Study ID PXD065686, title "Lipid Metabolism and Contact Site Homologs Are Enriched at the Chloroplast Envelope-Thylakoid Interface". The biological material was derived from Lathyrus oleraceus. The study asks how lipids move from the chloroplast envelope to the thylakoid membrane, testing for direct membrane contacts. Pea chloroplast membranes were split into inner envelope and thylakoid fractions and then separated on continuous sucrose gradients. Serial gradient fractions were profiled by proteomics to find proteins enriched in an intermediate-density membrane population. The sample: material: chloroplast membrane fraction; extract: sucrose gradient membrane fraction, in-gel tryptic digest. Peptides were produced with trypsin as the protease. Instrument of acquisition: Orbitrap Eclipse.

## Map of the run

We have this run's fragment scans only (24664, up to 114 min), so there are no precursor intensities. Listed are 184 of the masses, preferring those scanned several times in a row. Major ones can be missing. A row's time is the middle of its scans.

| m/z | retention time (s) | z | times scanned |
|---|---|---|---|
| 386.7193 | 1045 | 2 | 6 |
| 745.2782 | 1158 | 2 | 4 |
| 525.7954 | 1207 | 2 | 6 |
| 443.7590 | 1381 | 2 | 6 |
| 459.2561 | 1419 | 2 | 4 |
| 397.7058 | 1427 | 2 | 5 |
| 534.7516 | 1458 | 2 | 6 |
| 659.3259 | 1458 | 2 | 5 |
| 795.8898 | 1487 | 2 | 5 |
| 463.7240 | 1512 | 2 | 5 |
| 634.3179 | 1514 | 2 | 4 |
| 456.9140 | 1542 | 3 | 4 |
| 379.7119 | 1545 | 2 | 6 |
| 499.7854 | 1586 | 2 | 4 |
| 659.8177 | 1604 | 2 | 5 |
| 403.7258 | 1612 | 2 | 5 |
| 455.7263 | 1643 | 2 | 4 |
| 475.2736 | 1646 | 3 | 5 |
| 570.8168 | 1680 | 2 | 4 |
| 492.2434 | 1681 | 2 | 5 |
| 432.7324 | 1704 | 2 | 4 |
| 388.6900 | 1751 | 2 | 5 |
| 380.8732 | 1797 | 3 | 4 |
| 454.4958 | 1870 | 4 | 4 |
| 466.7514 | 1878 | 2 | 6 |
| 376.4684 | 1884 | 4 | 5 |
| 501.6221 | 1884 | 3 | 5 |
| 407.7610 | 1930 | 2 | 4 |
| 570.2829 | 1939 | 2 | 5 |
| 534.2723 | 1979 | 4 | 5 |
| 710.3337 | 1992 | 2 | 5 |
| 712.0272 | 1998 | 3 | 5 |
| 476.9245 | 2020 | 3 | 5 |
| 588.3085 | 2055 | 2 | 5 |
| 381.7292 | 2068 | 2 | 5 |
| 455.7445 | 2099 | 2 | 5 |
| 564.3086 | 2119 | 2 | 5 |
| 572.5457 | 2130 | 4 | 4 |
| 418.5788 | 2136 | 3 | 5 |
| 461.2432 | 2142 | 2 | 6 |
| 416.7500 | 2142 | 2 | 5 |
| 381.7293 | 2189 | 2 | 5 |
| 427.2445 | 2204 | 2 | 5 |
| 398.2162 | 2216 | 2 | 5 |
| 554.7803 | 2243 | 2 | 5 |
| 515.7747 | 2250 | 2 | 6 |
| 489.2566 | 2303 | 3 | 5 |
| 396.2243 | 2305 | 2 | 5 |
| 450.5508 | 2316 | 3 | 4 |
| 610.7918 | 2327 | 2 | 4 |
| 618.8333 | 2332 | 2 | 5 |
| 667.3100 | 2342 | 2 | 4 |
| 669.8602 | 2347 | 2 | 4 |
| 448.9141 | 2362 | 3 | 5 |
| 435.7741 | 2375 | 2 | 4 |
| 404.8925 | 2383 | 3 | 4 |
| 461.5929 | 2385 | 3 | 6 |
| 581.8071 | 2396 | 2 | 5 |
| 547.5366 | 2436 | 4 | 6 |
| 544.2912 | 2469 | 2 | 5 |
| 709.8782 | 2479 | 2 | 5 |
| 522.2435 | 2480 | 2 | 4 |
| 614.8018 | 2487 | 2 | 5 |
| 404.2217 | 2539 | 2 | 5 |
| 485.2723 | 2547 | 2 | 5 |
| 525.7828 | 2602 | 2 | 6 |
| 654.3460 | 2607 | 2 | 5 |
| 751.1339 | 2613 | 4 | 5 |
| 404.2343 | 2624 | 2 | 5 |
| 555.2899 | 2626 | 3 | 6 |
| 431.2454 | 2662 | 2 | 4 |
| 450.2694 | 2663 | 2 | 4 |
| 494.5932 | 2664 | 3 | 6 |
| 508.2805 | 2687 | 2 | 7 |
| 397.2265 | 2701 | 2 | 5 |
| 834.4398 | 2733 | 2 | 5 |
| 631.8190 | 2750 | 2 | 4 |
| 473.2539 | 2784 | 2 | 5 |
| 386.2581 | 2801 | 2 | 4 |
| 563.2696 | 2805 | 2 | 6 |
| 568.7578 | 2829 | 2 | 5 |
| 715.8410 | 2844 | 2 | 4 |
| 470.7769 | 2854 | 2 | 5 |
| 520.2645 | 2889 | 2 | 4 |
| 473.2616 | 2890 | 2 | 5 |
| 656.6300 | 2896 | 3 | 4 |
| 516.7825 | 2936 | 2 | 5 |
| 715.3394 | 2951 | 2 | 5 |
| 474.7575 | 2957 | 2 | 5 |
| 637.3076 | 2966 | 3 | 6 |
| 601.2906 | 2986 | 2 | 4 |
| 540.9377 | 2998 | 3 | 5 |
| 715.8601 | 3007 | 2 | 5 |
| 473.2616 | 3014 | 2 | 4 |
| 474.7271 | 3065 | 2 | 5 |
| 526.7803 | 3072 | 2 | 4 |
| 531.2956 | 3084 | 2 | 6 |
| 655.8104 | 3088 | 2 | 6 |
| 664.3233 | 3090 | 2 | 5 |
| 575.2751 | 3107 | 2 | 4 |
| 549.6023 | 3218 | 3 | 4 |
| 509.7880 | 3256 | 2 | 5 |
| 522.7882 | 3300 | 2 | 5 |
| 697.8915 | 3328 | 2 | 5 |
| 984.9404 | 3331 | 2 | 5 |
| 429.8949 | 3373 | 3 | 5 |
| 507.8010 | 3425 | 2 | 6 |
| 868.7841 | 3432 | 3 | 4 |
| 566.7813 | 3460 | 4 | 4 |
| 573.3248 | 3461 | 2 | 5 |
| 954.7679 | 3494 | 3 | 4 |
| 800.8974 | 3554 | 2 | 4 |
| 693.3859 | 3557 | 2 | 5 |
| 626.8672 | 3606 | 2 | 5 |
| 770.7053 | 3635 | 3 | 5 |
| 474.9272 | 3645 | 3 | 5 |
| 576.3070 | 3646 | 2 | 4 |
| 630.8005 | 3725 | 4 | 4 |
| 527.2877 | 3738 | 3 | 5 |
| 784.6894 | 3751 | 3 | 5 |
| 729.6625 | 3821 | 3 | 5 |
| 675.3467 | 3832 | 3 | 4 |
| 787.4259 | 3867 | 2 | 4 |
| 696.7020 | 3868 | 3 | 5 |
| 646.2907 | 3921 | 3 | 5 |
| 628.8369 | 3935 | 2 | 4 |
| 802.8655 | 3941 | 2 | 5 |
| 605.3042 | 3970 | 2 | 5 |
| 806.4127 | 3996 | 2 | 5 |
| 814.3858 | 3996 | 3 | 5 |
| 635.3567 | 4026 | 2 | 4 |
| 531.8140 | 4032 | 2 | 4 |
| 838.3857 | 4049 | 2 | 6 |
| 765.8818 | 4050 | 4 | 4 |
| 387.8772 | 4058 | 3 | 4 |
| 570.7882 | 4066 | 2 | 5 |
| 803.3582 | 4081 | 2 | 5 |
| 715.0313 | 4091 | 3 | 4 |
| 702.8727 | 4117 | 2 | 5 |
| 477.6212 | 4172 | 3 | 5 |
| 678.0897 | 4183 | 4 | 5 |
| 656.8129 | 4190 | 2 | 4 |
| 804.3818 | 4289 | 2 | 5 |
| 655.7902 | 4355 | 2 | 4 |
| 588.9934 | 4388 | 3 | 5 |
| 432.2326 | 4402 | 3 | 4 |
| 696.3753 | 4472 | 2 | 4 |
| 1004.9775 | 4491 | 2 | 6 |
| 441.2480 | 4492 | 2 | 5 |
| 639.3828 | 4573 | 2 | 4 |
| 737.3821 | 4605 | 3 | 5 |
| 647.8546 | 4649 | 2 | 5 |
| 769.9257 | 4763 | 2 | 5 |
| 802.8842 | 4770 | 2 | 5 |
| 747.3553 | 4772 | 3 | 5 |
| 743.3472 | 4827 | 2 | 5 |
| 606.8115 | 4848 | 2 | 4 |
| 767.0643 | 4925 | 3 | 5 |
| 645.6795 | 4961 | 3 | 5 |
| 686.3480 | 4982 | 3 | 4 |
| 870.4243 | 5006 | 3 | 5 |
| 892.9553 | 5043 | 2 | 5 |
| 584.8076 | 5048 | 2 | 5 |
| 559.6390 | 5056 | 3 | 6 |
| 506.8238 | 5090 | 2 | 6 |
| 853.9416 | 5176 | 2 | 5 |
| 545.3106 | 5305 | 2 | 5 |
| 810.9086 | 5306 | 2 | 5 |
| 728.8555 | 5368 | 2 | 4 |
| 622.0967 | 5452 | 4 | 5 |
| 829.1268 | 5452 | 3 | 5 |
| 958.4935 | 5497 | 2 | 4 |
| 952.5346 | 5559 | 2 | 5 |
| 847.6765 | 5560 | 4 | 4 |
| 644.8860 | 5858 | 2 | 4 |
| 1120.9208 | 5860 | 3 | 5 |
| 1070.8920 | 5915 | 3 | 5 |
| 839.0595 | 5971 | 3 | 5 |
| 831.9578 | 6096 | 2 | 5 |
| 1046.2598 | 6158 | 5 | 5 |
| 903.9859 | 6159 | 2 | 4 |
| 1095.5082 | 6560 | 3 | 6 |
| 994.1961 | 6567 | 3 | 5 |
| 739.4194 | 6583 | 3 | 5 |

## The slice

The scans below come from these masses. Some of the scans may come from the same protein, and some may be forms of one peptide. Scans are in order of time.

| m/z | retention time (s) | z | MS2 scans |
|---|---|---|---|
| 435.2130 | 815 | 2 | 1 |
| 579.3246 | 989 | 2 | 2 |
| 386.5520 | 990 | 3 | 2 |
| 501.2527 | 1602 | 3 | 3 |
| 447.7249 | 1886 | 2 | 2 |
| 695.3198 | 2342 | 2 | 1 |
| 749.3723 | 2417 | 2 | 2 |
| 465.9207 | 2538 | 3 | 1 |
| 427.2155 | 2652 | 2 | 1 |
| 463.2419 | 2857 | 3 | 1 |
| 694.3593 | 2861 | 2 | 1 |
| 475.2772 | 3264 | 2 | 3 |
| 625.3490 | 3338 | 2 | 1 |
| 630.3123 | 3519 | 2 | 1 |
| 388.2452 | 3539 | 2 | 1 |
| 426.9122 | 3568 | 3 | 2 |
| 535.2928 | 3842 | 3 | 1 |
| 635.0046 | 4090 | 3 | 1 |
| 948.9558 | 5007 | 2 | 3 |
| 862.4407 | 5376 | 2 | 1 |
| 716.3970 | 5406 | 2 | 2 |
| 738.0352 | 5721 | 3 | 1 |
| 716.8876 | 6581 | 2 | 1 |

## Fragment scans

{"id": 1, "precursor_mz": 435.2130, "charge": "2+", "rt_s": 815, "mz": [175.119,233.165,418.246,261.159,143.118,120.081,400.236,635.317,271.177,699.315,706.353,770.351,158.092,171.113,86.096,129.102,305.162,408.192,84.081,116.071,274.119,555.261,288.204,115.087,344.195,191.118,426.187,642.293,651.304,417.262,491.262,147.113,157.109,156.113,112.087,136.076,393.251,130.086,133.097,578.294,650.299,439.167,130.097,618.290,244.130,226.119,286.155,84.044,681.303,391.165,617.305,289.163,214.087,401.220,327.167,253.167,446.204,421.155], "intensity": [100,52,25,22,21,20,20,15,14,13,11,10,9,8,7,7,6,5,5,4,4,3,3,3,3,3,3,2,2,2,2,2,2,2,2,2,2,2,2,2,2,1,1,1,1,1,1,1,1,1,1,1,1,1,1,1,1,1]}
Fragment assignments: 147.113 -> y(1) +K, 261.159 -> y(2) +N, 408.192 -> y(3) +M(+15.99), 555.261 -> y(4) +F, 642.293 -> y(5) +S, 699.315 -> y(6) +G, 770.351 -> y(7) +A, 171.113 -> b(2) +VA, 129.102 -> y(1)-H2O, 130.086 -> y(1)-NH3, 244.130 -> y(2)-NH3, 344.195 -> y(3)-CH4SO, 391.165 -> y(3)-NH3, 491.262 -> y(4)-CH4SO, 578.294 -> y(5)-CH4SO, 635.317 -> y(6)-CH4SO, 681.303 -> y(6)-H2O, 706.353 -> y(7)-CH4SO, 143.118 -> a(2), 439.167 -> internal GSFM(+15.99), 84.081 -> immonium K-NH3, 120.081 -> immonium F
Peptide: VAGSFM(+15.99)NK
Probability: 99%

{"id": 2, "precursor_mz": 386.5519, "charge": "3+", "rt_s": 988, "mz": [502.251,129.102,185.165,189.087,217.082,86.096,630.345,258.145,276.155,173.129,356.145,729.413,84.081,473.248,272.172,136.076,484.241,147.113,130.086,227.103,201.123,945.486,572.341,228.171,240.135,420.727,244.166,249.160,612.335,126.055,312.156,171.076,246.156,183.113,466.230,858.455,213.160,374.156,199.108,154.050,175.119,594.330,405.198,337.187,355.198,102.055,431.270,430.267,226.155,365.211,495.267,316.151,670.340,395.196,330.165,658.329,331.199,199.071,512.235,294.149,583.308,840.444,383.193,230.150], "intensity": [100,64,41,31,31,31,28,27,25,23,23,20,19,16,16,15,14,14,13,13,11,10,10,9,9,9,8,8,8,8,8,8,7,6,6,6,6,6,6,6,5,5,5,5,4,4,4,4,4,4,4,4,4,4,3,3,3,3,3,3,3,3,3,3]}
Fragment assignments: 147.113 -> y(1) +K, 276.155 -> y(2) +E, 405.198 -> y(3) +E, 502.251 -> y(4) +P, 630.345 -> y(5) +K, 729.413 -> y(6) +V, 365.211 -> y(6)++, 858.455 -> y(7) +E, 945.486 -> y(8) +S, 473.248 -> y(8)++, 213.160 -> b(2) +VL, 129.102 -> y(1)-H2O, 130.086 -> y(1)-NH3, 258.145 -> y(2)-H2O, 484.241 -> y(4)-H2O, 612.335 -> y(5)-H2O, 840.444 -> y(7)-H2O, 420.727 -> y(7)-H2O++, 185.165 -> a(2), 173.129 -> internal LS-CO, 183.113 -> internal LS-H2O, 189.087 -> internal SE-CO, 199.071 -> internal SE-H2O, 199.108 -> internal PE-CO, 201.123 -> internal LS, 217.082 -> internal SE, 226.155 -> internal KP, 227.103 -> internal PE, 228.171 -> internal VK, 312.156 -> internal LSE-H2O, 316.151 -> internal SEV, 330.165 -> internal LSE, 337.187 -> internal KPE-H2O, 355.198 -> internal KPE, 356.145 -> internal PEE, 84.081 -> immonium K-NH3, 86.096 -> immonium L/I, 102.055 -> immonium E
Peptide: VLSEVKPEEK
Probability: 99%

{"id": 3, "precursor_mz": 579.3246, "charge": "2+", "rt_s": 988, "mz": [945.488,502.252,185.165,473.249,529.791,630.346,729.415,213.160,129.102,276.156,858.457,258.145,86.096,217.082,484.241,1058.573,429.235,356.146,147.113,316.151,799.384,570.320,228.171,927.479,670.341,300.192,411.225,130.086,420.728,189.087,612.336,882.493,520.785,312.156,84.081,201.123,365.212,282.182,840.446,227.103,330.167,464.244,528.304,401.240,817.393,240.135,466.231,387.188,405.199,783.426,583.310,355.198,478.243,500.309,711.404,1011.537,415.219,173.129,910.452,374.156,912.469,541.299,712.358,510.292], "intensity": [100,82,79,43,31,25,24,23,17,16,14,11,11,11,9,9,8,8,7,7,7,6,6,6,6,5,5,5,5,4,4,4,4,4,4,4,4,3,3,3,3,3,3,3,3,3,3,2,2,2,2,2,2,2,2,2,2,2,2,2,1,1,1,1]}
The same neutral mass as scan 2, at another charge and at about the same time. Shared peaks include that scan's y(3), y(4), y(5), y(6), y(6)++, y(7), y(8) and y(8)++.
Fragment assignments: 147.113 -> y(1) +K, 276.156 -> y(2) +E, 405.199 -> y(3) +E, 502.252 -> y(4) +P, 630.346 -> y(5) +K, 729.415 -> y(6) +V, 365.212 -> y(6)++, 858.457 -> y(7) +E, 945.488 -> y(8) +S, 473.249 -> y(8)++, 1058.573 -> y(9) +L, 529.791 -> y(9)++, 213.160 -> b(2) +VL, 300.192 -> b(3) +S, 429.235 -> b(4) +E, 528.304 -> b(5) +V, 882.493 -> b(8) +KPE, 1011.537 -> b(9) +E, 129.102 -> y(1)-H2O, 130.086 -> y(1)-NH3, 258.145 -> y(2)-H2O, 387.188 -> y(3)-H2O, 484.241 -> y(4)-H2O, 612.336 -> y(5)-H2O, 711.404 -> y(6)-H2O, 840.446 -> y(7)-H2O, 420.728 -> y(7)-H2O++, 927.479 -> y(8)-H2O, 464.244 -> y(8)-H2O++, 520.785 -> y(9)-H2O++, 282.182 -> b(3)-H2O, 411.225 -> b(4)-H2O, 510.292 -> b(5)-H2O, 185.165 -> a(2), 401.240 -> a(4), 500.309 -> a(5), 570.320 -> precursor-H2O++, 173.129 -> internal LS-CO, 189.087 -> internal SE-CO, 201.123 -> internal LS, 217.082 -> internal SE, 227.103 -> internal PE, 228.171 -> internal VK, 312.156 -> internal LSE-H2O, 316.151 -> internal SEV, 330.167 -> internal LSE, 355.198 -> internal KPE, 356.146 -> internal PEE, 84.081 -> immonium K-NH3, 86.096 -> immonium L/I
Peptide: VLSEVKPEEK
Probability: 99%

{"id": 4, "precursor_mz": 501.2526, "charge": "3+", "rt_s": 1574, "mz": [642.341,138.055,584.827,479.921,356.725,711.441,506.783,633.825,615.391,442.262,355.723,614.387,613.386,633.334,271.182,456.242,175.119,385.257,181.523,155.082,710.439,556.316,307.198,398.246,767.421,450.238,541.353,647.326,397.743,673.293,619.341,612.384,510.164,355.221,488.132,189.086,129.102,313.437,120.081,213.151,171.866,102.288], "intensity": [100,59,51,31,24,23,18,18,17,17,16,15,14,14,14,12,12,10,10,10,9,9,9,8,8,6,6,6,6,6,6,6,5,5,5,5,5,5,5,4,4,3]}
Fragment assignments: 175.119 -> y(1) +R, 450.238 -> y(6)++, 506.783 -> y(7)++ +L
Peptide: (-17.03)-QYTNLYLEYRR
Probability: 50%

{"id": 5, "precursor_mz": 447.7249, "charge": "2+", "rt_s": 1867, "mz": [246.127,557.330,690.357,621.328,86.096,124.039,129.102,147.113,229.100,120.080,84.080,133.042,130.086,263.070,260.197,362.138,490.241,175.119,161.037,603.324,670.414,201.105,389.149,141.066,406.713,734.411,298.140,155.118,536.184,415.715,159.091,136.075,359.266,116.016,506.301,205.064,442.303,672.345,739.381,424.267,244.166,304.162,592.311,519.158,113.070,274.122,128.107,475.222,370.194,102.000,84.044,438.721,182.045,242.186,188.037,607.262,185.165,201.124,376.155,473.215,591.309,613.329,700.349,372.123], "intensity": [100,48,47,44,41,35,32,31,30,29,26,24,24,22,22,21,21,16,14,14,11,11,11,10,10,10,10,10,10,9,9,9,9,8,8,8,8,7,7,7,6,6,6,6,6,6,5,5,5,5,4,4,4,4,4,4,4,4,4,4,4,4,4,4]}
Fragment assignments: 147.113 -> y(1) +K, 260.197 -> y(2) +L, 359.266 -> y(3) +V, 506.301 -> y(4) +M(+15.99), 621.328 -> y(5) +D, 734.411 -> y(6) +I, 274.122 -> b(2) +C(+57.02)I, 389.149 -> b(3) +D, 536.184 -> b(4) +M(+15.99), 129.102 -> y(1)-H2O, 130.086 -> y(1)-NH3, 242.186 -> y(2)-H2O, 442.303 -> y(4)-CH4SO, 557.330 -> y(5)-CH4SO, 670.414 -> y(6)-CH4SO, 133.042 -> a(1), 246.127 -> a(2), 438.721 -> precursor-H2O++, 362.138 -> internal DM(+15.99)V, 376.155 -> internal IDM(+15.99), 475.222 -> internal IDM(+15.99)V, 84.080 -> immonium K-NH3, 86.096 -> immonium L/I
Peptide: C(+57.02)IDM(+15.99)VLK
Probability: 99%

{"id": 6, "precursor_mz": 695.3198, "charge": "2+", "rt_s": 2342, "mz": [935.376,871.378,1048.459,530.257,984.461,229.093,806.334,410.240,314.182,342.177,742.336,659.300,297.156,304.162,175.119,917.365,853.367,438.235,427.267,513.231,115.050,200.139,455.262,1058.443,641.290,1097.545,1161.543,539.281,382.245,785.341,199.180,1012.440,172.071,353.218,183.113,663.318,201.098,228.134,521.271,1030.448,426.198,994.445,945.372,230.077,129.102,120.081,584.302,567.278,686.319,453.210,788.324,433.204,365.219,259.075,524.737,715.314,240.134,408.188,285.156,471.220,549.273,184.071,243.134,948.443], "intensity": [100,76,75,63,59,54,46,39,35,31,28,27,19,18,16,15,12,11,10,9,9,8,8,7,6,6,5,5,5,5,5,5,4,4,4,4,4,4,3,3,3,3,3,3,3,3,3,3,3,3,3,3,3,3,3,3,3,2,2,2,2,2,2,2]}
Fragment assignments: 175.119 -> y(1) +R, 304.162 -> y(2) +E, 433.204 -> y(3) +E, 530.257 -> y(4) +P, 659.300 -> y(5) +E, 806.334 -> y(6) +M(+15.99), 935.376 -> y(7) +E, 1048.459 -> y(8) +L, 524.737 -> y(8)++, 1161.543 -> y(9) +L, 115.050 -> b(2) +GG, 229.093 -> b(3) +N, 342.177 -> b(4) +L, 455.262 -> b(5) +L, 584.302 -> b(6) +E, 513.231 -> y(4)-NH3, 641.290 -> y(5)-H2O, 742.336 -> y(6)-CH4SO, 788.324 -> y(6)-H2O, 871.378 -> y(7)-CH4SO, 917.365 -> y(7)-H2O, 984.461 -> y(8)-CH4SO, 1030.448 -> y(8)-H2O, 1097.545 -> y(9)-CH4SO, 438.235 -> b(5)-NH3, 567.278 -> b(6)-NH3, 201.098 -> a(3), 314.182 -> a(4), 427.267 -> a(5), 663.318 -> precursor-CH4SO++, 686.319 -> precursor-H2O++, 172.071 -> internal GN, 200.139 -> internal NL-CO, 228.134 -> internal NL, 243.134 -> internal LE, 285.156 -> internal GNL
Peptide: GGNLLEM(+15.99)EPEER
Probability: 99%

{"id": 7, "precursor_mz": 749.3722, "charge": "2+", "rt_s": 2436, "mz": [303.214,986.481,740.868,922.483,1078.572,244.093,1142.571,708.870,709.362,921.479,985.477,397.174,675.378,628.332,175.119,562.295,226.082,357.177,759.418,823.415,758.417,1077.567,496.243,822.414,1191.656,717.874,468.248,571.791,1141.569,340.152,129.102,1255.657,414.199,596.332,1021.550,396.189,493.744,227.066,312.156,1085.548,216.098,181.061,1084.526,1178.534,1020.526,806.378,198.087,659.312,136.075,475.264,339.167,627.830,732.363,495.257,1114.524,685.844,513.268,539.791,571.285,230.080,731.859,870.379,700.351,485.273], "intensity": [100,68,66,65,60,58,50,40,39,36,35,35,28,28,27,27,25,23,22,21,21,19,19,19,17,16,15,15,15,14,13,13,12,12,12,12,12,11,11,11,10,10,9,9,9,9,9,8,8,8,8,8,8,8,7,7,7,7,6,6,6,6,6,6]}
Fragment assignments: 175.119 -> y(1) +R, 303.214 -> y(2) +K, 475.264 -> y(4) +GD, 562.295 -> y(5) +S, 675.378 -> y(6) +L, 822.414 -> y(7) +M(+15.99), 985.477 -> y(8) +Y, 1141.569 -> y(10) +GV, 571.285 -> y(10)++, 627.830 -> y(11)++ +I, 244.093 -> b(2) +QD, 357.177 -> b(3) +I, 414.199 -> b(4) +G, 513.268 -> b(5) +V, 758.417 -> y(7)-CH4SO, 921.479 -> y(8)-CH4SO, 1077.567 -> y(10)-CH4SO, 226.082 -> b(2)-H2O, 227.066 -> b(2)-NH3, 339.167 -> b(3)-H2O, 340.152 -> b(3)-NH3, 396.189 -> b(4)-H2O, 397.174 -> b(4)-NH3, 495.257 -> b(5)-H2O, 496.243 -> b(5)-NH3, 216.098 -> a(2), 485.273 -> a(5), 136.075 -> immonium Y
Peptide: QDIGVYM(+15.99)LSGDKR
Probability: 99%

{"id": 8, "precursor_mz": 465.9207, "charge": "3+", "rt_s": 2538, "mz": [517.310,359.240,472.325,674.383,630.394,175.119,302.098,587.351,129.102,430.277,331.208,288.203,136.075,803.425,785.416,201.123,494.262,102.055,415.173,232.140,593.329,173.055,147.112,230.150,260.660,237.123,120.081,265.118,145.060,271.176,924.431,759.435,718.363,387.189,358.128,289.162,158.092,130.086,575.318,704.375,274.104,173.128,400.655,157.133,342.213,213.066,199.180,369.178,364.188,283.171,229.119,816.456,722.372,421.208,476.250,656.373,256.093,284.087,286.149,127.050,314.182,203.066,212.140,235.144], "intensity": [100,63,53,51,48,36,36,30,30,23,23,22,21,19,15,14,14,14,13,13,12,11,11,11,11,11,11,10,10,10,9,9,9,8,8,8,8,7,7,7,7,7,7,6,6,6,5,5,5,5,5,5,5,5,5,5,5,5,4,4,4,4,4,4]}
Fragment assignments: 175.119 -> y(1) +R, 288.203 -> y(2) +L, 359.240 -> y(3) +A, 472.325 -> y(4) +L, 587.351 -> y(5) +D, 674.383 -> y(6) +S, 803.425 -> y(7) +E, 230.150 -> b(2) +TK, 494.262 -> b(4) +TY, 593.329 -> b(5) +V, 722.372 -> b(6) +E, 924.431 -> b(8) +SD, 158.092 -> y(1)-NH3, 271.176 -> y(2)-NH3, 342.213 -> y(3)-NH3, 656.373 -> y(6)-H2O, 785.416 -> y(7)-H2O, 212.140 -> b(2)-H2O, 476.250 -> b(4)-H2O, 575.318 -> b(5)-H2O, 201.123 -> internal VE-CO, 203.066 -> internal SD, 229.119 -> internal VE, 237.123 -> internal TY-CO, 265.118 -> internal TY, 364.188 -> internal TYV, 387.189 -> internal SDLA, 102.055 -> immonium E, 136.075 -> immonium Y
Peptide: TKTYVESDLALR
Probability: 98%

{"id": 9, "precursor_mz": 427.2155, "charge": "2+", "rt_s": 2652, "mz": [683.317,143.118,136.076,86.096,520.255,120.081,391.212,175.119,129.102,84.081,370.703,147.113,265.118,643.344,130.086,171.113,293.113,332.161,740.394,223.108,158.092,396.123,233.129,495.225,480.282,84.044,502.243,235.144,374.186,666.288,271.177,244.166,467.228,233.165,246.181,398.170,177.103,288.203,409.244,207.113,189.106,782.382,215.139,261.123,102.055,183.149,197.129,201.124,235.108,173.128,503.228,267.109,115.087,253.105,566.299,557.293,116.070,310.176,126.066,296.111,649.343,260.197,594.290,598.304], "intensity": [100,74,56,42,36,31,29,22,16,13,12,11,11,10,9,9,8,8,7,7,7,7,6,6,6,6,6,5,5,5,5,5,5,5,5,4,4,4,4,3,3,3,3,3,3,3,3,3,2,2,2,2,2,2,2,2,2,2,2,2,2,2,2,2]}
Fragment assignments: 147.113 -> y(1) +K, 683.317 -> y(6), 171.113 -> b(2) +VA, 129.102 -> y(1)-H2O, 130.086 -> y(1)-NH3, 374.186 -> y(3)-H2O, 666.288 -> y(6)-NH3, 143.118 -> a(2), 84.081 -> immonium K-NH3, 120.081 -> immonium F
Peptide: VAGSFMNK
Probability: 50%

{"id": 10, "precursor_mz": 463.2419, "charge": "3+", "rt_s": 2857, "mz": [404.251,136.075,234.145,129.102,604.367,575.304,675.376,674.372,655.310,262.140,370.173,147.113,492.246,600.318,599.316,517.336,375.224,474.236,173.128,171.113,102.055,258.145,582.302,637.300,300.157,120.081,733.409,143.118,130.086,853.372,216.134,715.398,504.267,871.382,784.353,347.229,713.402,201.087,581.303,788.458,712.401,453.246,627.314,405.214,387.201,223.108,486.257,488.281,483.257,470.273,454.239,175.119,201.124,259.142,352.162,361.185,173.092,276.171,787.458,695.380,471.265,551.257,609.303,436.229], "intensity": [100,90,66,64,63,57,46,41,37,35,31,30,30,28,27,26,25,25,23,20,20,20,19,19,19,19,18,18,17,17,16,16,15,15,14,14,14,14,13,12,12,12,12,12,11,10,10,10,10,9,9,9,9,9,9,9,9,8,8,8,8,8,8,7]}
Fragment assignments: 147.113 -> y(1) +K, 234.145 -> y(2) +S, 347.229 -> y(3) +L, 404.251 -> y(4) +G, 517.336 -> y(5) +L, 604.367 -> y(6) +S, 733.409 -> y(7) +E, 276.171 -> b(2) +KF, 405.214 -> b(3) +E, 492.246 -> b(4) +S, 655.310 -> b(5) +Y, 784.353 -> b(6) +E, 871.382 -> b(7) +S, 129.102 -> y(1)-H2O, 130.086 -> y(1)-NH3, 216.134 -> y(2)-H2O, 715.398 -> y(7)-H2O, 259.142 -> b(2)-NH3, 387.201 -> b(3)-H2O, 474.236 -> b(4)-H2O, 637.300 -> b(5)-H2O, 853.372 -> b(7)-H2O, 627.314 -> a(5), 143.118 -> internal LG-CO, 171.113 -> internal LG, 173.128 -> internal SL-CO, 201.124 -> internal SL, 258.145 -> internal SLG, 102.055 -> immonium E, 120.081 -> immonium F, 136.075 -> immonium Y
Peptide: KFESYESLGLSK
Probability: 99%
Further peaks fit a co-eluting peptide: KTPGSQIVAELDK (3+, m/z 462.59): 262.140 -> y(2), 375.224 -> y(3), 504.267 -> y(4), 575.304 -> y(5), 599.316 -> b(6), 674.372 -> y(6), 712.401 -> b(7), 787.458 -> y(7)

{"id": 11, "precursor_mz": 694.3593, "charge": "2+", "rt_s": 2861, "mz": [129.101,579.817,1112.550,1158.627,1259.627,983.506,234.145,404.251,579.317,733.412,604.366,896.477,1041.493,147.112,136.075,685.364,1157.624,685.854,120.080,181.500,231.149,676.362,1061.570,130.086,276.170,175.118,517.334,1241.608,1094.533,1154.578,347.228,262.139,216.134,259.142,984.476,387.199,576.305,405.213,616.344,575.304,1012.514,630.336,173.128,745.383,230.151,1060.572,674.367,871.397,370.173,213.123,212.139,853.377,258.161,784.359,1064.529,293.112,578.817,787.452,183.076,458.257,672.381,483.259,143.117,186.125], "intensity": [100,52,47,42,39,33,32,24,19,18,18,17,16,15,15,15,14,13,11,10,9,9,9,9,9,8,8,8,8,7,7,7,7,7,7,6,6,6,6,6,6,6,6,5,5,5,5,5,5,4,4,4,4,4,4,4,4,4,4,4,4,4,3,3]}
The same neutral mass as scan 10, at another charge and at about the same time. Shared peaks include that scan's b(7), y(1), y(2), y(3), y(4), y(5), y(6) and y(7).
Fragment assignments: 147.112 -> y(1) +K, 234.145 -> y(2) +S, 347.228 -> y(3) +L, 404.251 -> y(4) +G, 517.334 -> y(5) +L, 604.366 -> y(6) +S, 733.412 -> y(7) +E, 896.477 -> y(8) +Y, 983.506 -> y(9) +S, 1112.550 -> y(10) +E, 1259.627 -> y(11) +F, 276.170 -> b(2) +KF, 405.213 -> b(3) +E, 784.359 -> b(6) +SYE, 871.397 -> b(7) +S, 984.476 -> b(8) +L, 1041.493 -> b(9) +G, 1154.578 -> b(10) +L, 1241.608 -> b(11) +S, 129.101 -> y(1)-H2O, 130.086 -> y(1)-NH3, 216.134 -> y(2)-H2O, 483.259 -> y(9)-H2O++, 1094.533 -> y(10)-H2O, 258.161 -> b(2)-H2O, 259.142 -> b(2)-NH3, 387.199 -> b(3)-H2O, 853.377 -> b(7)-H2O, 685.364 -> precursor-H2O++, 685.854 -> precursor-NH3++, 293.112 -> internal YE, 120.080 -> immonium F, 136.075 -> immonium Y
Peptide: KFESYESLGLSK
Probability: 99%

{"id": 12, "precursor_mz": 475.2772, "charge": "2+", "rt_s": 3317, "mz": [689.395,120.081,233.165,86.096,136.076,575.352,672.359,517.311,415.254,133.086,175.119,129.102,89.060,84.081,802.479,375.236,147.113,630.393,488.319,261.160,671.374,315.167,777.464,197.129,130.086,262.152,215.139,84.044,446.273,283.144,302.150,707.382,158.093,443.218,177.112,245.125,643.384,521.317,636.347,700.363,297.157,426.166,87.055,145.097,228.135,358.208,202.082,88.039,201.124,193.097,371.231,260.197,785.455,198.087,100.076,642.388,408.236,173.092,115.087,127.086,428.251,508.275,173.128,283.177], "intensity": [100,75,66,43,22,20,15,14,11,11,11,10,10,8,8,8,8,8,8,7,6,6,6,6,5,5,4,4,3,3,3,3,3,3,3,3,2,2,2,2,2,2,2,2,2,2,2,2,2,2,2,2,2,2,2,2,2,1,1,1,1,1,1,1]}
Fragment assignments: 175.119 -> y(1) +R, 262.152 -> y(2) +S, 375.236 -> y(3) +I, 488.319 -> y(4) +L, 575.352 -> y(5) +S, 689.395 -> y(6) +N, 802.479 -> y(7) +I, 261.160 -> b(2) +FI, 158.093 -> y(1)-NH3, 245.125 -> y(2)-NH3, 358.208 -> y(3)-NH3, 785.455 -> y(7)-NH3, 671.374 -> b(6)-NH3, 233.165 -> a(2), 173.128 -> internal SL-CO, 201.124 -> internal SL, 202.082 -> internal NS, 228.135 -> internal IN, 297.157 -> internal INS-H2O, 315.167 -> internal INS, 428.251 -> internal INSL, 86.096 -> immonium L/I, 87.055 -> immonium N, 120.081 -> immonium F
Peptide: FINSLISR
Probability: 99%

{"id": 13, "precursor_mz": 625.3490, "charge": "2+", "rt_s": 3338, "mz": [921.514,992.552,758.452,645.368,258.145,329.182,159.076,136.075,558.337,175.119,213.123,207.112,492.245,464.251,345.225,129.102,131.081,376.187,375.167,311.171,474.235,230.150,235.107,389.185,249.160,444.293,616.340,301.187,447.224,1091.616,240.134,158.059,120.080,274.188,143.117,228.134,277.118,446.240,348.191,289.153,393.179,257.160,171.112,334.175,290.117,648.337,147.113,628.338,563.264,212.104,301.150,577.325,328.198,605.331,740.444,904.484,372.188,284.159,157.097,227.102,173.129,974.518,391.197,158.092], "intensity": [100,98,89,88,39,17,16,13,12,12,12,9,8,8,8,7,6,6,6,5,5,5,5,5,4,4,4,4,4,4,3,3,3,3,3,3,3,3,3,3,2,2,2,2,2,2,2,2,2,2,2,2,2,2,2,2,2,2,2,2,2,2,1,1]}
Fragment assignments: 175.119 -> y(1) +R, 274.188 -> y(2) +V, 345.225 -> y(3) +A, 444.293 -> y(4) +V, 558.337 -> y(5) +N, 645.368 -> y(6) +S, 758.452 -> y(7) +I, 921.514 -> y(8) +Y, 992.552 -> y(9) +A, 1091.616 -> y(10) +V, 159.076 -> b(2) +TG, 258.145 -> b(3) +V, 329.182 -> b(4) +A, 492.245 -> b(5) +Y, 605.331 -> b(6) +I, 158.092 -> y(1)-NH3, 257.160 -> y(2)-NH3, 328.198 -> y(3)-NH3, 628.338 -> y(6)-NH3, 740.444 -> y(7)-H2O, 904.484 -> y(8)-NH3, 240.134 -> b(3)-H2O, 311.171 -> b(4)-H2O, 474.235 -> b(5)-H2O, 131.081 -> a(2), 230.150 -> a(3), 301.187 -> a(4), 464.251 -> a(5), 616.340 -> precursor-H2O++, 129.102 -> internal GV-CO, 143.117 -> internal VA-CO, 157.097 -> internal GV, 171.112 -> internal VA, 207.112 -> internal AY-CO, 228.134 -> internal GVA, 235.107 -> internal AY, 301.150 -> internal SNV, 334.175 -> internal VAY, 348.191 -> internal AYI, 372.188 -> internal SNVA, 391.197 -> internal GVAY, 136.075 -> immonium Y
Peptide: TGVAYISNVAVR
Probability: 99%

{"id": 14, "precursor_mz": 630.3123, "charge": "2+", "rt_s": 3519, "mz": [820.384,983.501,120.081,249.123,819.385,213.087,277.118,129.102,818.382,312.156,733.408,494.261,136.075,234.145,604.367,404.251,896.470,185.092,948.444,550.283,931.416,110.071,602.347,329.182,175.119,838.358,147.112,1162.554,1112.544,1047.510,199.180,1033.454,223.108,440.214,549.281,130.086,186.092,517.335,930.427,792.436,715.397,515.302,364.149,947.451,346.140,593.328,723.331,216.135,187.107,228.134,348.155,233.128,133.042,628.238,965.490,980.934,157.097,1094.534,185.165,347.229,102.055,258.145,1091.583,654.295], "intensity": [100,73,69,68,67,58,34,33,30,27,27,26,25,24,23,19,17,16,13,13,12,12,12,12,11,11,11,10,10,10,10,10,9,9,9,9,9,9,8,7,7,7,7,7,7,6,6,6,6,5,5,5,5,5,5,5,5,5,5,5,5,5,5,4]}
Relative to scan 10, this peptide measures about 128.09 Da lighter. The peaks in common include scan 10's y(1), y(2), y(3), y(4), y(5), y(6) and y(7). Shifted by that mass: scan 10's b(3) to 277.118 (b(2) here), b(4) to 364.149 (b(3) here).
Fragment assignments: 147.112 -> y(1) +K, 234.145 -> y(2) +S, 347.229 -> y(3) +L, 404.251 -> y(4) +G, 517.335 -> y(5) +L, 604.367 -> y(6) +S, 733.408 -> y(7) +E, 896.470 -> y(8) +Y, 983.501 -> y(9) +S, 1112.544 -> y(10) +E, 277.118 -> b(2) +FE, 364.149 -> b(3) +S, 129.102 -> y(1)-H2O, 130.086 -> y(1)-NH3, 216.135 -> y(2)-H2O, 715.397 -> y(7)-H2O, 965.490 -> y(9)-H2O, 1094.534 -> y(10)-H2O, 346.140 -> b(3)-H2O, 838.358 -> b(7)-H2O, 249.123 -> a(2), 258.145 -> internal SLG, 102.055 -> immonium E, 120.081 -> immonium F, 136.075 -> immonium Y
Peptide: FESYESLGLSK
Probability: 99%

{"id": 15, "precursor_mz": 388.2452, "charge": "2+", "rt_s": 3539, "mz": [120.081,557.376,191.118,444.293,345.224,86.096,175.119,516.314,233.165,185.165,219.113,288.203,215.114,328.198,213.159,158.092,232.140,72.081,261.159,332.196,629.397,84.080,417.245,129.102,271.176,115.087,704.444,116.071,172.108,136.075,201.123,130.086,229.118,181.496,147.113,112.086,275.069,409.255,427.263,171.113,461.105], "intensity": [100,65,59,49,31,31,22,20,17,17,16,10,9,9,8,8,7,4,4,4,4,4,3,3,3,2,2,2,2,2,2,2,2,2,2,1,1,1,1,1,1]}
Fragment assignments: 175.119 -> y(1) +R, 232.140 -> y(2) +G, 345.224 -> y(3) +I, 444.293 -> y(4) +V, 557.376 -> y(5) +L, 704.444 -> y(6) +F, 219.113 -> b(2) +AF, 332.196 -> b(3) +L, 158.092 -> y(1)-NH3, 215.114 -> y(2)-NH3, 328.198 -> y(3)-NH3, 427.263 -> y(4)-NH3, 191.118 -> a(2), 171.113 -> internal IG, 185.165 -> internal LV-CO, 213.159 -> internal LV, 233.165 -> internal FL-CO, 261.159 -> internal FL, 72.081 -> immonium V, 86.096 -> immonium L/I, 112.086 -> immonium R-NH3, 120.081 -> immonium F
Peptide: AFLVIGR
Probability: 99%

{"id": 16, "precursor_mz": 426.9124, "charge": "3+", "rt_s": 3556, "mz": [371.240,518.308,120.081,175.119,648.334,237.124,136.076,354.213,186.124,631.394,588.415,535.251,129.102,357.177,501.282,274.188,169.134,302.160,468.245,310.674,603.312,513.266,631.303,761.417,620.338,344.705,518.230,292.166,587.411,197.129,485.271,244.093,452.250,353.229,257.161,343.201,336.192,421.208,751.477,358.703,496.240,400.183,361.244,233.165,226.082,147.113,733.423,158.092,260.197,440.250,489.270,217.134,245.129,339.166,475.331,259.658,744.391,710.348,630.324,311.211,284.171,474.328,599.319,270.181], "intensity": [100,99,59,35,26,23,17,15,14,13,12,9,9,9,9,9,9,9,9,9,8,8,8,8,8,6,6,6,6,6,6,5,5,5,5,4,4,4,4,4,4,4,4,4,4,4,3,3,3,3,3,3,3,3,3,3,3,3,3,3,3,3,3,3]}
Fragment assignments: 175.119 -> y(1) +R, 274.188 -> y(2) +V, 371.240 -> y(3) +P, 186.124 -> y(3)++, 518.308 -> y(4) +F, 259.658 -> y(4)++, 631.394 -> y(5) +L, 292.166 -> b(2) +YK, 421.208 -> b(3) +E, 535.251 -> b(4) +N, 648.334 -> b(5) +L, 761.417 -> b(6) +L, 158.092 -> y(1)-NH3, 257.161 -> y(2)-NH3, 353.229 -> y(3)-H2O, 354.213 -> y(3)-NH3, 501.282 -> y(4)-NH3, 518.230 -> b(4)-NH3, 630.324 -> b(5)-H2O, 631.303 -> b(5)-NH3, 744.391 -> b(6)-NH3, 620.338 -> a(5), 733.423 -> a(6), 169.134 -> internal PV-CO, 197.129 -> internal PV, 217.134 -> internal FP-CO, 226.082 -> internal EN-H2O, 244.093 -> internal EN, 245.129 -> internal FP, 339.166 -> internal ENL-H2O, 357.177 -> internal ENL, 485.271 -> internal KENL, 120.081 -> immonium F, 136.076 -> immonium Y
Peptide: YKENLLFPVR
Probability: 99%

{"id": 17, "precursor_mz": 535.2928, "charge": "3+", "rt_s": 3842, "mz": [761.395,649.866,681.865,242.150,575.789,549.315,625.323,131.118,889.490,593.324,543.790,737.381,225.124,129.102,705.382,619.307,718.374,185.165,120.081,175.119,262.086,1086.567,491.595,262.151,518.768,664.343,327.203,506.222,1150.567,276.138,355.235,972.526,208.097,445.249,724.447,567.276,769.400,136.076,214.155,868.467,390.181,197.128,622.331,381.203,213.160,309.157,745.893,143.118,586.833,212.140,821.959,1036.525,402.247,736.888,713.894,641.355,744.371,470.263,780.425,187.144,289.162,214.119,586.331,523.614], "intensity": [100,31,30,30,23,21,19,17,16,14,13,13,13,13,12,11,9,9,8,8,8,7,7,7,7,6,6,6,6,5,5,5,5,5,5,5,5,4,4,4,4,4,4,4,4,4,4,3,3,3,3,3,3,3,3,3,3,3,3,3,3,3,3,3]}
Fragment assignments: 175.119 -> y(1) +R, 289.162 -> y(2) +N, 402.247 -> y(3) +L, 549.315 -> y(4) +F, 664.343 -> y(5) +D, 761.395 -> y(6) +P, 381.203 -> y(6)++, 889.490 -> y(7) +K, 445.249 -> y(7)++, 1036.525 -> y(8) +M(+15.99), 518.768 -> y(8)++, 1150.567 -> y(9) +N, 575.789 -> y(9)++, 625.323 -> y(10)++ +V, 681.865 -> y(11)++ +L, 745.893 -> y(12)++ +Q, 242.150 -> b(2) +LQ, 355.235 -> b(3) +L, 744.371 -> y(6)-NH3, 972.526 -> y(8)-CH4SO, 1086.567 -> y(9)-CH4SO, 543.790 -> y(9)-CH4SO++, 567.276 -> y(9)-NH3++, 593.324 -> y(10)-CH4SO++, 649.866 -> y(11)-CH4SO++, 713.894 -> y(12)-CH4SO++, 736.888 -> y(12)-H2O++, 737.381 -> y(12)-NH3++, 225.124 -> b(2)-NH3, 214.155 -> a(2), 185.165 -> internal LV-CO, 213.160 -> internal LV, 214.119 -> internal VN, 262.086 -> internal NM(+15.99), 276.138 -> internal M(+15.99)K, 327.203 -> internal LVN, 390.181 -> internal NM(+15.99)K, 120.081 -> immonium F
Peptide: LQLVNM(+15.99)KPDFLNR
Probability: 99%

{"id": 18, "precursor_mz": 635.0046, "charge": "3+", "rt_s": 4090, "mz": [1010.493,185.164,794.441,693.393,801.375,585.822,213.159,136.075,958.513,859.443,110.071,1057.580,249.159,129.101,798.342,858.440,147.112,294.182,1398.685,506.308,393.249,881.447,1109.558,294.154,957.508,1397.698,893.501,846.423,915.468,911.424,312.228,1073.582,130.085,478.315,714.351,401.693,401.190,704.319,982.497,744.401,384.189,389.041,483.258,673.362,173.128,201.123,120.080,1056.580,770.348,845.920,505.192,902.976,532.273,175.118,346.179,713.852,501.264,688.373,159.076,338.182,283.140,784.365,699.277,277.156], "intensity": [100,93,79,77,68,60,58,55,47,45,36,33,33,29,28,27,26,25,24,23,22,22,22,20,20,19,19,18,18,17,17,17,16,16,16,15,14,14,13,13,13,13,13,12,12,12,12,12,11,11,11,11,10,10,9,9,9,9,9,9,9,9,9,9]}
Fragment assignments: 147.112 -> y(1) +K, 294.182 -> y(2) +F, 393.249 -> y(3) +V, 693.393 -> y(7), 794.441 -> y(8) +T, 893.501 -> y(9) +V, 1397.698 -> y(13), 845.920 -> y(16)++ +VGH, 213.159 -> b(2) +VL, 312.228 -> b(3) +V, 506.308 -> b(5) +GH, 881.447 -> b(8) +PDY, 1010.493 -> b(9) +E, 1109.558 -> b(10) +V, 129.101 -> y(1)-H2O, 130.085 -> y(1)-NH3, 277.156 -> y(2)-NH3, 185.164 -> a(2), 478.315 -> a(5), 982.497 -> a(9), 159.076 -> internal TG, 173.128 -> internal VT-CO, 201.123 -> internal VT, 294.154 -> internal VGH, 505.192 -> internal PDYE, 110.071 -> immonium H, 120.080 -> immonium F, 136.075 -> immonium Y, 846.423 -> y(16)++ isotope
Peptide: VLVGHPDYEVTGGSVVFK
Probability: 99%

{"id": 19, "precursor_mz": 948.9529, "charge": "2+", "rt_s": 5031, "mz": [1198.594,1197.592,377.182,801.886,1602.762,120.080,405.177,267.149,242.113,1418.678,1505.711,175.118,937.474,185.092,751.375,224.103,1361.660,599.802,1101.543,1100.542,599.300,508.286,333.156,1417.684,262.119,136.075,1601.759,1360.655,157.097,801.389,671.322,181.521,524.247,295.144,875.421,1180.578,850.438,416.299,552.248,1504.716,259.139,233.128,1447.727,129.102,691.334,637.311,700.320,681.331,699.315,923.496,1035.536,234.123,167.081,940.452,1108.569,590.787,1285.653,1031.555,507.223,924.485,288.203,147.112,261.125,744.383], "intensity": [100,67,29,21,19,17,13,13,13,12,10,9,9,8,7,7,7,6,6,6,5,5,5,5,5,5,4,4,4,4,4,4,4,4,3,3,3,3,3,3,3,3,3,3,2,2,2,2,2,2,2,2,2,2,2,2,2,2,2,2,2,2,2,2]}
Fragment assignments: 175.118 -> y(1) +R, 288.203 -> y(2) +L, 508.286 -> y(4) +GY, 751.375 -> y(6) +NE, 850.438 -> y(7) +V, 937.474 -> y(8) +S, 1100.542 -> y(9) +Y, 1197.592 -> y(10) +P, 599.300 -> y(10)++, 1360.655 -> y(11) +Y, 1417.684 -> y(12) +G, 1504.716 -> y(13) +S, 1601.759 -> y(14) +P, 801.389 -> y(14)++, 295.144 -> b(2) +FF, 699.315 -> b(6), 1180.578 -> y(10)-NH3, 590.787 -> y(10)-NH3++, 267.149 -> a(2), 671.322 -> a(6), 224.103 -> internal PSG-H2O, 242.113 -> internal PSG, 405.177 -> internal PSGY, 120.080 -> immonium F, 136.075 -> immonium Y, 599.802 -> y(10)++ isotope, 700.320 -> b(6) isotope, 801.886 -> y(14)++ isotope, 1101.543 -> y(9) isotope, 1198.594 -> y(10) isotope, 1361.660 -> y(11) isotope, 1418.678 -> y(12) isotope, 1505.711 -> y(13) isotope, 1602.762 -> y(14) isotope
Peptide: FFPSGYPYSVNEGYLR isolated at M+1
Probability: 99%

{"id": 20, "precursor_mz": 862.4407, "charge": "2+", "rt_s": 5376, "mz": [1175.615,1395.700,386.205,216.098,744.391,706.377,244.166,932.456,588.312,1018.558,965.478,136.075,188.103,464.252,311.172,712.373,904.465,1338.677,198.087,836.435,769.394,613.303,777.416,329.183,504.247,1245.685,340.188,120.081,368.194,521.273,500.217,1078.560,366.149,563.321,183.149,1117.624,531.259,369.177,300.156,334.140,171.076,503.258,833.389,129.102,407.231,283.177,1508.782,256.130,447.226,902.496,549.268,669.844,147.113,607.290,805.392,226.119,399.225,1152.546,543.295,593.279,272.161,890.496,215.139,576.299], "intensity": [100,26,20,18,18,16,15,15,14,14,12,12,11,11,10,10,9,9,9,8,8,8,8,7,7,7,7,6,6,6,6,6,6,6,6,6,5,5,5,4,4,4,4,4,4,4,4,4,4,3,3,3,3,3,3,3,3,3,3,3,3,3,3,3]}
Fragment assignments: 147.113 -> y(1) +K, 244.166 -> y(2) +P, 407.231 -> y(3) +Y, 464.252 -> y(4) +G, 563.321 -> y(5) +V, 836.435 -> y(7) +C(+57.02)L, 965.478 -> y(8) +E, 1078.560 -> y(9) +I, 1175.615 -> y(10) +P, 588.312 -> y(10)++, 1338.677 -> y(11) +Y, 669.844 -> y(11)++, 1395.700 -> y(12) +G, 1508.782 -> y(13) +L, 216.098 -> b(2) +NT, 329.183 -> b(3) +L, 386.205 -> b(4) +G, 549.268 -> b(5) +Y, 129.102 -> y(1)-H2O, 447.226 -> y(4)-NH3, 198.087 -> b(2)-H2O, 311.172 -> b(3)-H2O, 368.194 -> b(4)-H2O, 369.177 -> b(4)-NH3, 531.259 -> b(5)-H2O, 188.103 -> a(2), 521.273 -> a(5), 215.139 -> internal TL, 272.161 -> internal TLG, 340.188 -> internal PIE, 500.217 -> internal PIEC(+57.02), 613.303 -> internal PIEC(+57.02)L, 712.373 -> internal PIEC(+57.02)LV, 136.075 -> immonium Y
Peptide: NTLGYPIEC(+57.02)LVGYPK
Probability: 99%

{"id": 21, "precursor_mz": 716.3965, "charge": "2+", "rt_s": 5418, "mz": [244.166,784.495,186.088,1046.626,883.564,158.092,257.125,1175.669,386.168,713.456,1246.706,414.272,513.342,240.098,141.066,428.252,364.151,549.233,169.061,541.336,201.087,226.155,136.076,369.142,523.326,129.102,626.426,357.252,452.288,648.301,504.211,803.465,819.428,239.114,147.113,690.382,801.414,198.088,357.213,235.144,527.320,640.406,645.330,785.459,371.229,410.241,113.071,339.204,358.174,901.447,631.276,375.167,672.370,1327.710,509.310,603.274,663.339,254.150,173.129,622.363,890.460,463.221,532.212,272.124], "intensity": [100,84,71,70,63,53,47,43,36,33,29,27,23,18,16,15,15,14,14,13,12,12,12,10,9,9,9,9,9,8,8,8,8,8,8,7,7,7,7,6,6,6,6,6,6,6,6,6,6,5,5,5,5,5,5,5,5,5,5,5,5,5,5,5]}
Fragment assignments: 147.113 -> y(1) +K, 244.166 -> y(2) +P, 357.252 -> y(3) +I, 414.272 -> y(4) +G, 513.342 -> y(5) +V, 626.426 -> y(6) +L, 713.456 -> y(7) +S, 784.495 -> y(8) +A, 883.564 -> y(9) +V, 1046.626 -> y(10) +Y, 1175.669 -> y(11) +E, 1246.706 -> y(12) +A, 186.088 -> b(2) +NA, 257.125 -> b(3) +A, 386.168 -> b(4) +E, 549.233 -> b(5) +Y, 648.301 -> b(6) +V, 129.102 -> y(1)-H2O, 226.155 -> y(2)-H2O, 169.061 -> b(2)-NH3, 239.114 -> b(3)-H2O, 240.098 -> b(3)-NH3, 369.142 -> b(4)-NH3, 631.276 -> b(6)-NH3, 901.447 -> b(9)-H2O, 158.092 -> a(2), 358.174 -> a(4), 201.087 -> internal AE, 272.124 -> internal AAE, 357.213 -> internal SLVG, 364.151 -> internal AEY, 371.229 -> internal VASL, 463.221 -> internal AEYV, 136.076 -> immonium Y
Peptide: NAAEYVASLVGIPK
Probability: 99%

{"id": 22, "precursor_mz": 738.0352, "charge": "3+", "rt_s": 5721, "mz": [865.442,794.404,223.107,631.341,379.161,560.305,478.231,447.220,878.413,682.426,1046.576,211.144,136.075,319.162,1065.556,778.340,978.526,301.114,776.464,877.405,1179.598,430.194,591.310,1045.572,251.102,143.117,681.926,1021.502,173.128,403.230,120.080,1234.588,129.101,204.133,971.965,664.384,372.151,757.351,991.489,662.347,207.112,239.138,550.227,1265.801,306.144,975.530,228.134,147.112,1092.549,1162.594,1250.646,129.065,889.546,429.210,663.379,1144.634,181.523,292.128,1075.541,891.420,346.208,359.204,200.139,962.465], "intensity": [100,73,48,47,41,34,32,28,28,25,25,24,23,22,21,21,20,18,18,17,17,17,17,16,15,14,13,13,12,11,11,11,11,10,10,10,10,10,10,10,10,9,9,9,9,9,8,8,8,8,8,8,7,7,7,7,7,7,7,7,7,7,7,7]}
Fragment assignments: 147.112 -> y(1) +K, 204.133 -> y(2) +G, 319.162 -> y(3) +D, 447.220 -> y(4) +Q, 560.305 -> y(5) +L, 631.341 -> y(6) +A, 794.404 -> y(7) +Y, 865.442 -> y(8) +A, 978.526 -> y(9) +L, 1065.556 -> y(10) +S, 1179.598 -> y(11) +N, 1250.646 -> y(12) +A, 251.102 -> b(2) +SY, 379.161 -> b(3) +Q, 478.231 -> b(4) +V, 591.310 -> b(5) +L, 662.347 -> b(6) +A, 891.420 -> b(8) +ND, 962.465 -> b(9) +A, 129.101 -> y(1)-H2O, 429.210 -> y(4)-H2O, 430.194 -> y(4)-NH3, 223.107 -> a(2), 200.139 -> internal QV-CO, 228.134 -> internal QV, 292.128 -> internal YQ, 301.114 -> internal AND, 306.144 -> internal AYA, 372.151 -> internal ANDA, 136.075 -> immonium Y
Peptide: SYQVLANDAANSLAYALQDGK
Probability: 99%

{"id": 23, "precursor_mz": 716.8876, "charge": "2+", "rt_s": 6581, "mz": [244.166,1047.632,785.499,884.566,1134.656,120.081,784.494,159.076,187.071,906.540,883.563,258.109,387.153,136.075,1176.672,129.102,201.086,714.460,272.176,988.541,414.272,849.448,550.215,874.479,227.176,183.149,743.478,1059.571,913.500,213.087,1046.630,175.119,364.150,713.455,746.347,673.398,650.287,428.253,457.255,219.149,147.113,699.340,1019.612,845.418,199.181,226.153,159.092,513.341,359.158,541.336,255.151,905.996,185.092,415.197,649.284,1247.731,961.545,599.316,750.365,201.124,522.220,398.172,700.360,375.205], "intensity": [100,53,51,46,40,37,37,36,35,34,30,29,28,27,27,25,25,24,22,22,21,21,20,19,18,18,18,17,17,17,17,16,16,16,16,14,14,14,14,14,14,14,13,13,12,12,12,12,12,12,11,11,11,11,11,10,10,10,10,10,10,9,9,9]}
Relative to scan 21, this peptide measures about 0.98 Da heavier. Recurring here: scan 21's y(1), y(2), y(4), y(5), y(7), y(8), y(9) and y(10). Moved by the same mass: scan 21's b(2) to 187.071, b(3) to 258.109, b(4) to 387.153, b(5) to 550.215, b(6) to 649.284.
Fragment assignments: 147.113 -> y(1) +K, 244.166 -> y(2) +P, 414.272 -> y(4) +GI, 513.341 -> y(5) +V, 713.455 -> y(7) +SL, 784.494 -> y(8) +A, 883.563 -> y(9) +V, 1046.630 -> y(10) +Y, 187.071 -> b(2) +N(+0.98)A, 258.109 -> b(3) +A, 387.153 -> b(4) +E, 550.215 -> b(5) +Y, 649.284 -> b(6) +V, 129.102 -> y(1)-H2O, 226.153 -> y(2)-H2O, 159.076 -> a(2), 359.158 -> a(4), 522.220 -> a(5), 364.150 -> internal AEY, 136.075 -> immonium Y
Peptide: N(+0.98)AAEYVASLVGIPK
Probability: 99%

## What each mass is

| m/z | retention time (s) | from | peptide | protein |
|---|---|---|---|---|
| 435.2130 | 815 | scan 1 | VAGSFM(+15.99)NK | Protein root UVB sensitive 2 (A0A9D5B1Q2) |
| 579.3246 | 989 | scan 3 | VLSEVKPEEK | Polyamine N-acetyltransferase 1 (A0A9D4VMG0) |
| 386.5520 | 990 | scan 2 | VLSEVKPEEK | Polyamine N-acetyltransferase 1 (A0A9D4VMG0) |
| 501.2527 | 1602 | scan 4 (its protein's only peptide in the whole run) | (-17.03)-QYTNLYLEYRR (uncertain) | Helitron helicase-like domain-containing protein (A0A9D5AAJ8), if the peptide is right (rests on one peptide) |
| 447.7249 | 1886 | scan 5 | C(+57.02)IDM(+15.99)VLK | Protein root UVB sensitive 2 (A0A9D5B1Q2) |
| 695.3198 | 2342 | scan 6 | GGNLLEM(+15.99)EPEER | ABC transporter I member 6 (A0A9D4VGH4) |
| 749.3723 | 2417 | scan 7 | QDIGVYM(+15.99)LSGDKR | Polyamine N-acetyltransferase 1 (A0A9D4VMG0) |
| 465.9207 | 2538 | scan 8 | TKTYVESDLALR | Polyamine N-acetyltransferase 1 (A0A9D4VMG0) |
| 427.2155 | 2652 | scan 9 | VAGSFMNK (only a guess) | Protein root UVB sensitive 2 (A0A9D5B1Q2), if the peptide is right |
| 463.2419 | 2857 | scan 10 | KFESYESLGLSK | Uncharacterized protein (A0A9D5B382) |
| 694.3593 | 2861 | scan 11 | KFESYESLGLSK | Uncharacterized protein (A0A9D5B382) |
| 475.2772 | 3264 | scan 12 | FINSLISR | a variant or close relative of Uncharacterized protein (A0A9D5B382) |
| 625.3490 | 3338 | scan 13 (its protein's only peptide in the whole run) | TGVAYISNVAVR | N-acetyltransferase domain-containing protein (A0A9D4WBM7) (rests on one peptide) |
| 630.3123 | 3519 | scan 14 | FESYESLGLSK | Uncharacterized protein (A0A9D5B382) |
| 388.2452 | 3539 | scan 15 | AFLVIGR | Uncharacterized protein (A0A9D5B382) |
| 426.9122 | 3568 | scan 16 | YKENLLFPVR | Protein root UVB sensitive 2 (A0A9D5B1Q2) |
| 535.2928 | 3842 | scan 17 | LQLVNM(+15.99)KPDFLNR | ABC transporter I member 6 (A0A9D4VGH4) |
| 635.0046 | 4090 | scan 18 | VLVGHPDYEVTGGSVVFK | ABC transporter I member 6 (A0A9D4VGH4) |
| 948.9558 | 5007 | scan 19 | FFPSGYPYSVNEGYLR isolated at M+1 | Protein root UVB sensitive 2 (A0A9D5B1Q2) |
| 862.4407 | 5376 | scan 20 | NTLGYPIEC(+57.02)LVGYPK | Uncharacterized protein (A0A9D5B382) |
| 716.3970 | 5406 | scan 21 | NAAEYVASLVGIPK | Polyamine N-acetyltransferase 1 (A0A9D4VMG0) |
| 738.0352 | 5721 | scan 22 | SYQVLANDAANSLAYALQDGK | Protein LOW PSII ACCUMULATION 3 (A0A9D4W0I5) |
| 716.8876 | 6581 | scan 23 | N(+0.98)AAEYVASLVGIPK | Polyamine N-acetyltransferase 1 (A0A9D4VMG0) |

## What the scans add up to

- Scans 1, 5, 16 and 19: 4 peptides of Protein root UVB sensitive 2 (KIW84_032055, A0A9D5B1Q2). These scans cover residues 45-68, 286-295 and 337-343 of its 414 residues. Scan 9 may belong here too.
- Scans 2, 3, 7, 8, 21 and 23: 4 peptides of Polyamine N-acetyltransferase 1 (KIW84_072501, A0A9D4VMG0). These scans cover residues 740-766, 769-778 and 922-933 of its 941 residues.
- Scans 6, 17 and 18: 3 peptides of ABC transporter I member 6 (KIW84_070608, A0A9D4VGH4). These scans cover residues 90-119 and 172-184 of its 292 residues.
- Scans 10, 11, 12, 14, 15 and 20: 5 peptides of Uncharacterized protein (KIW84_020886, A0A9D5B382) or of its close relatives.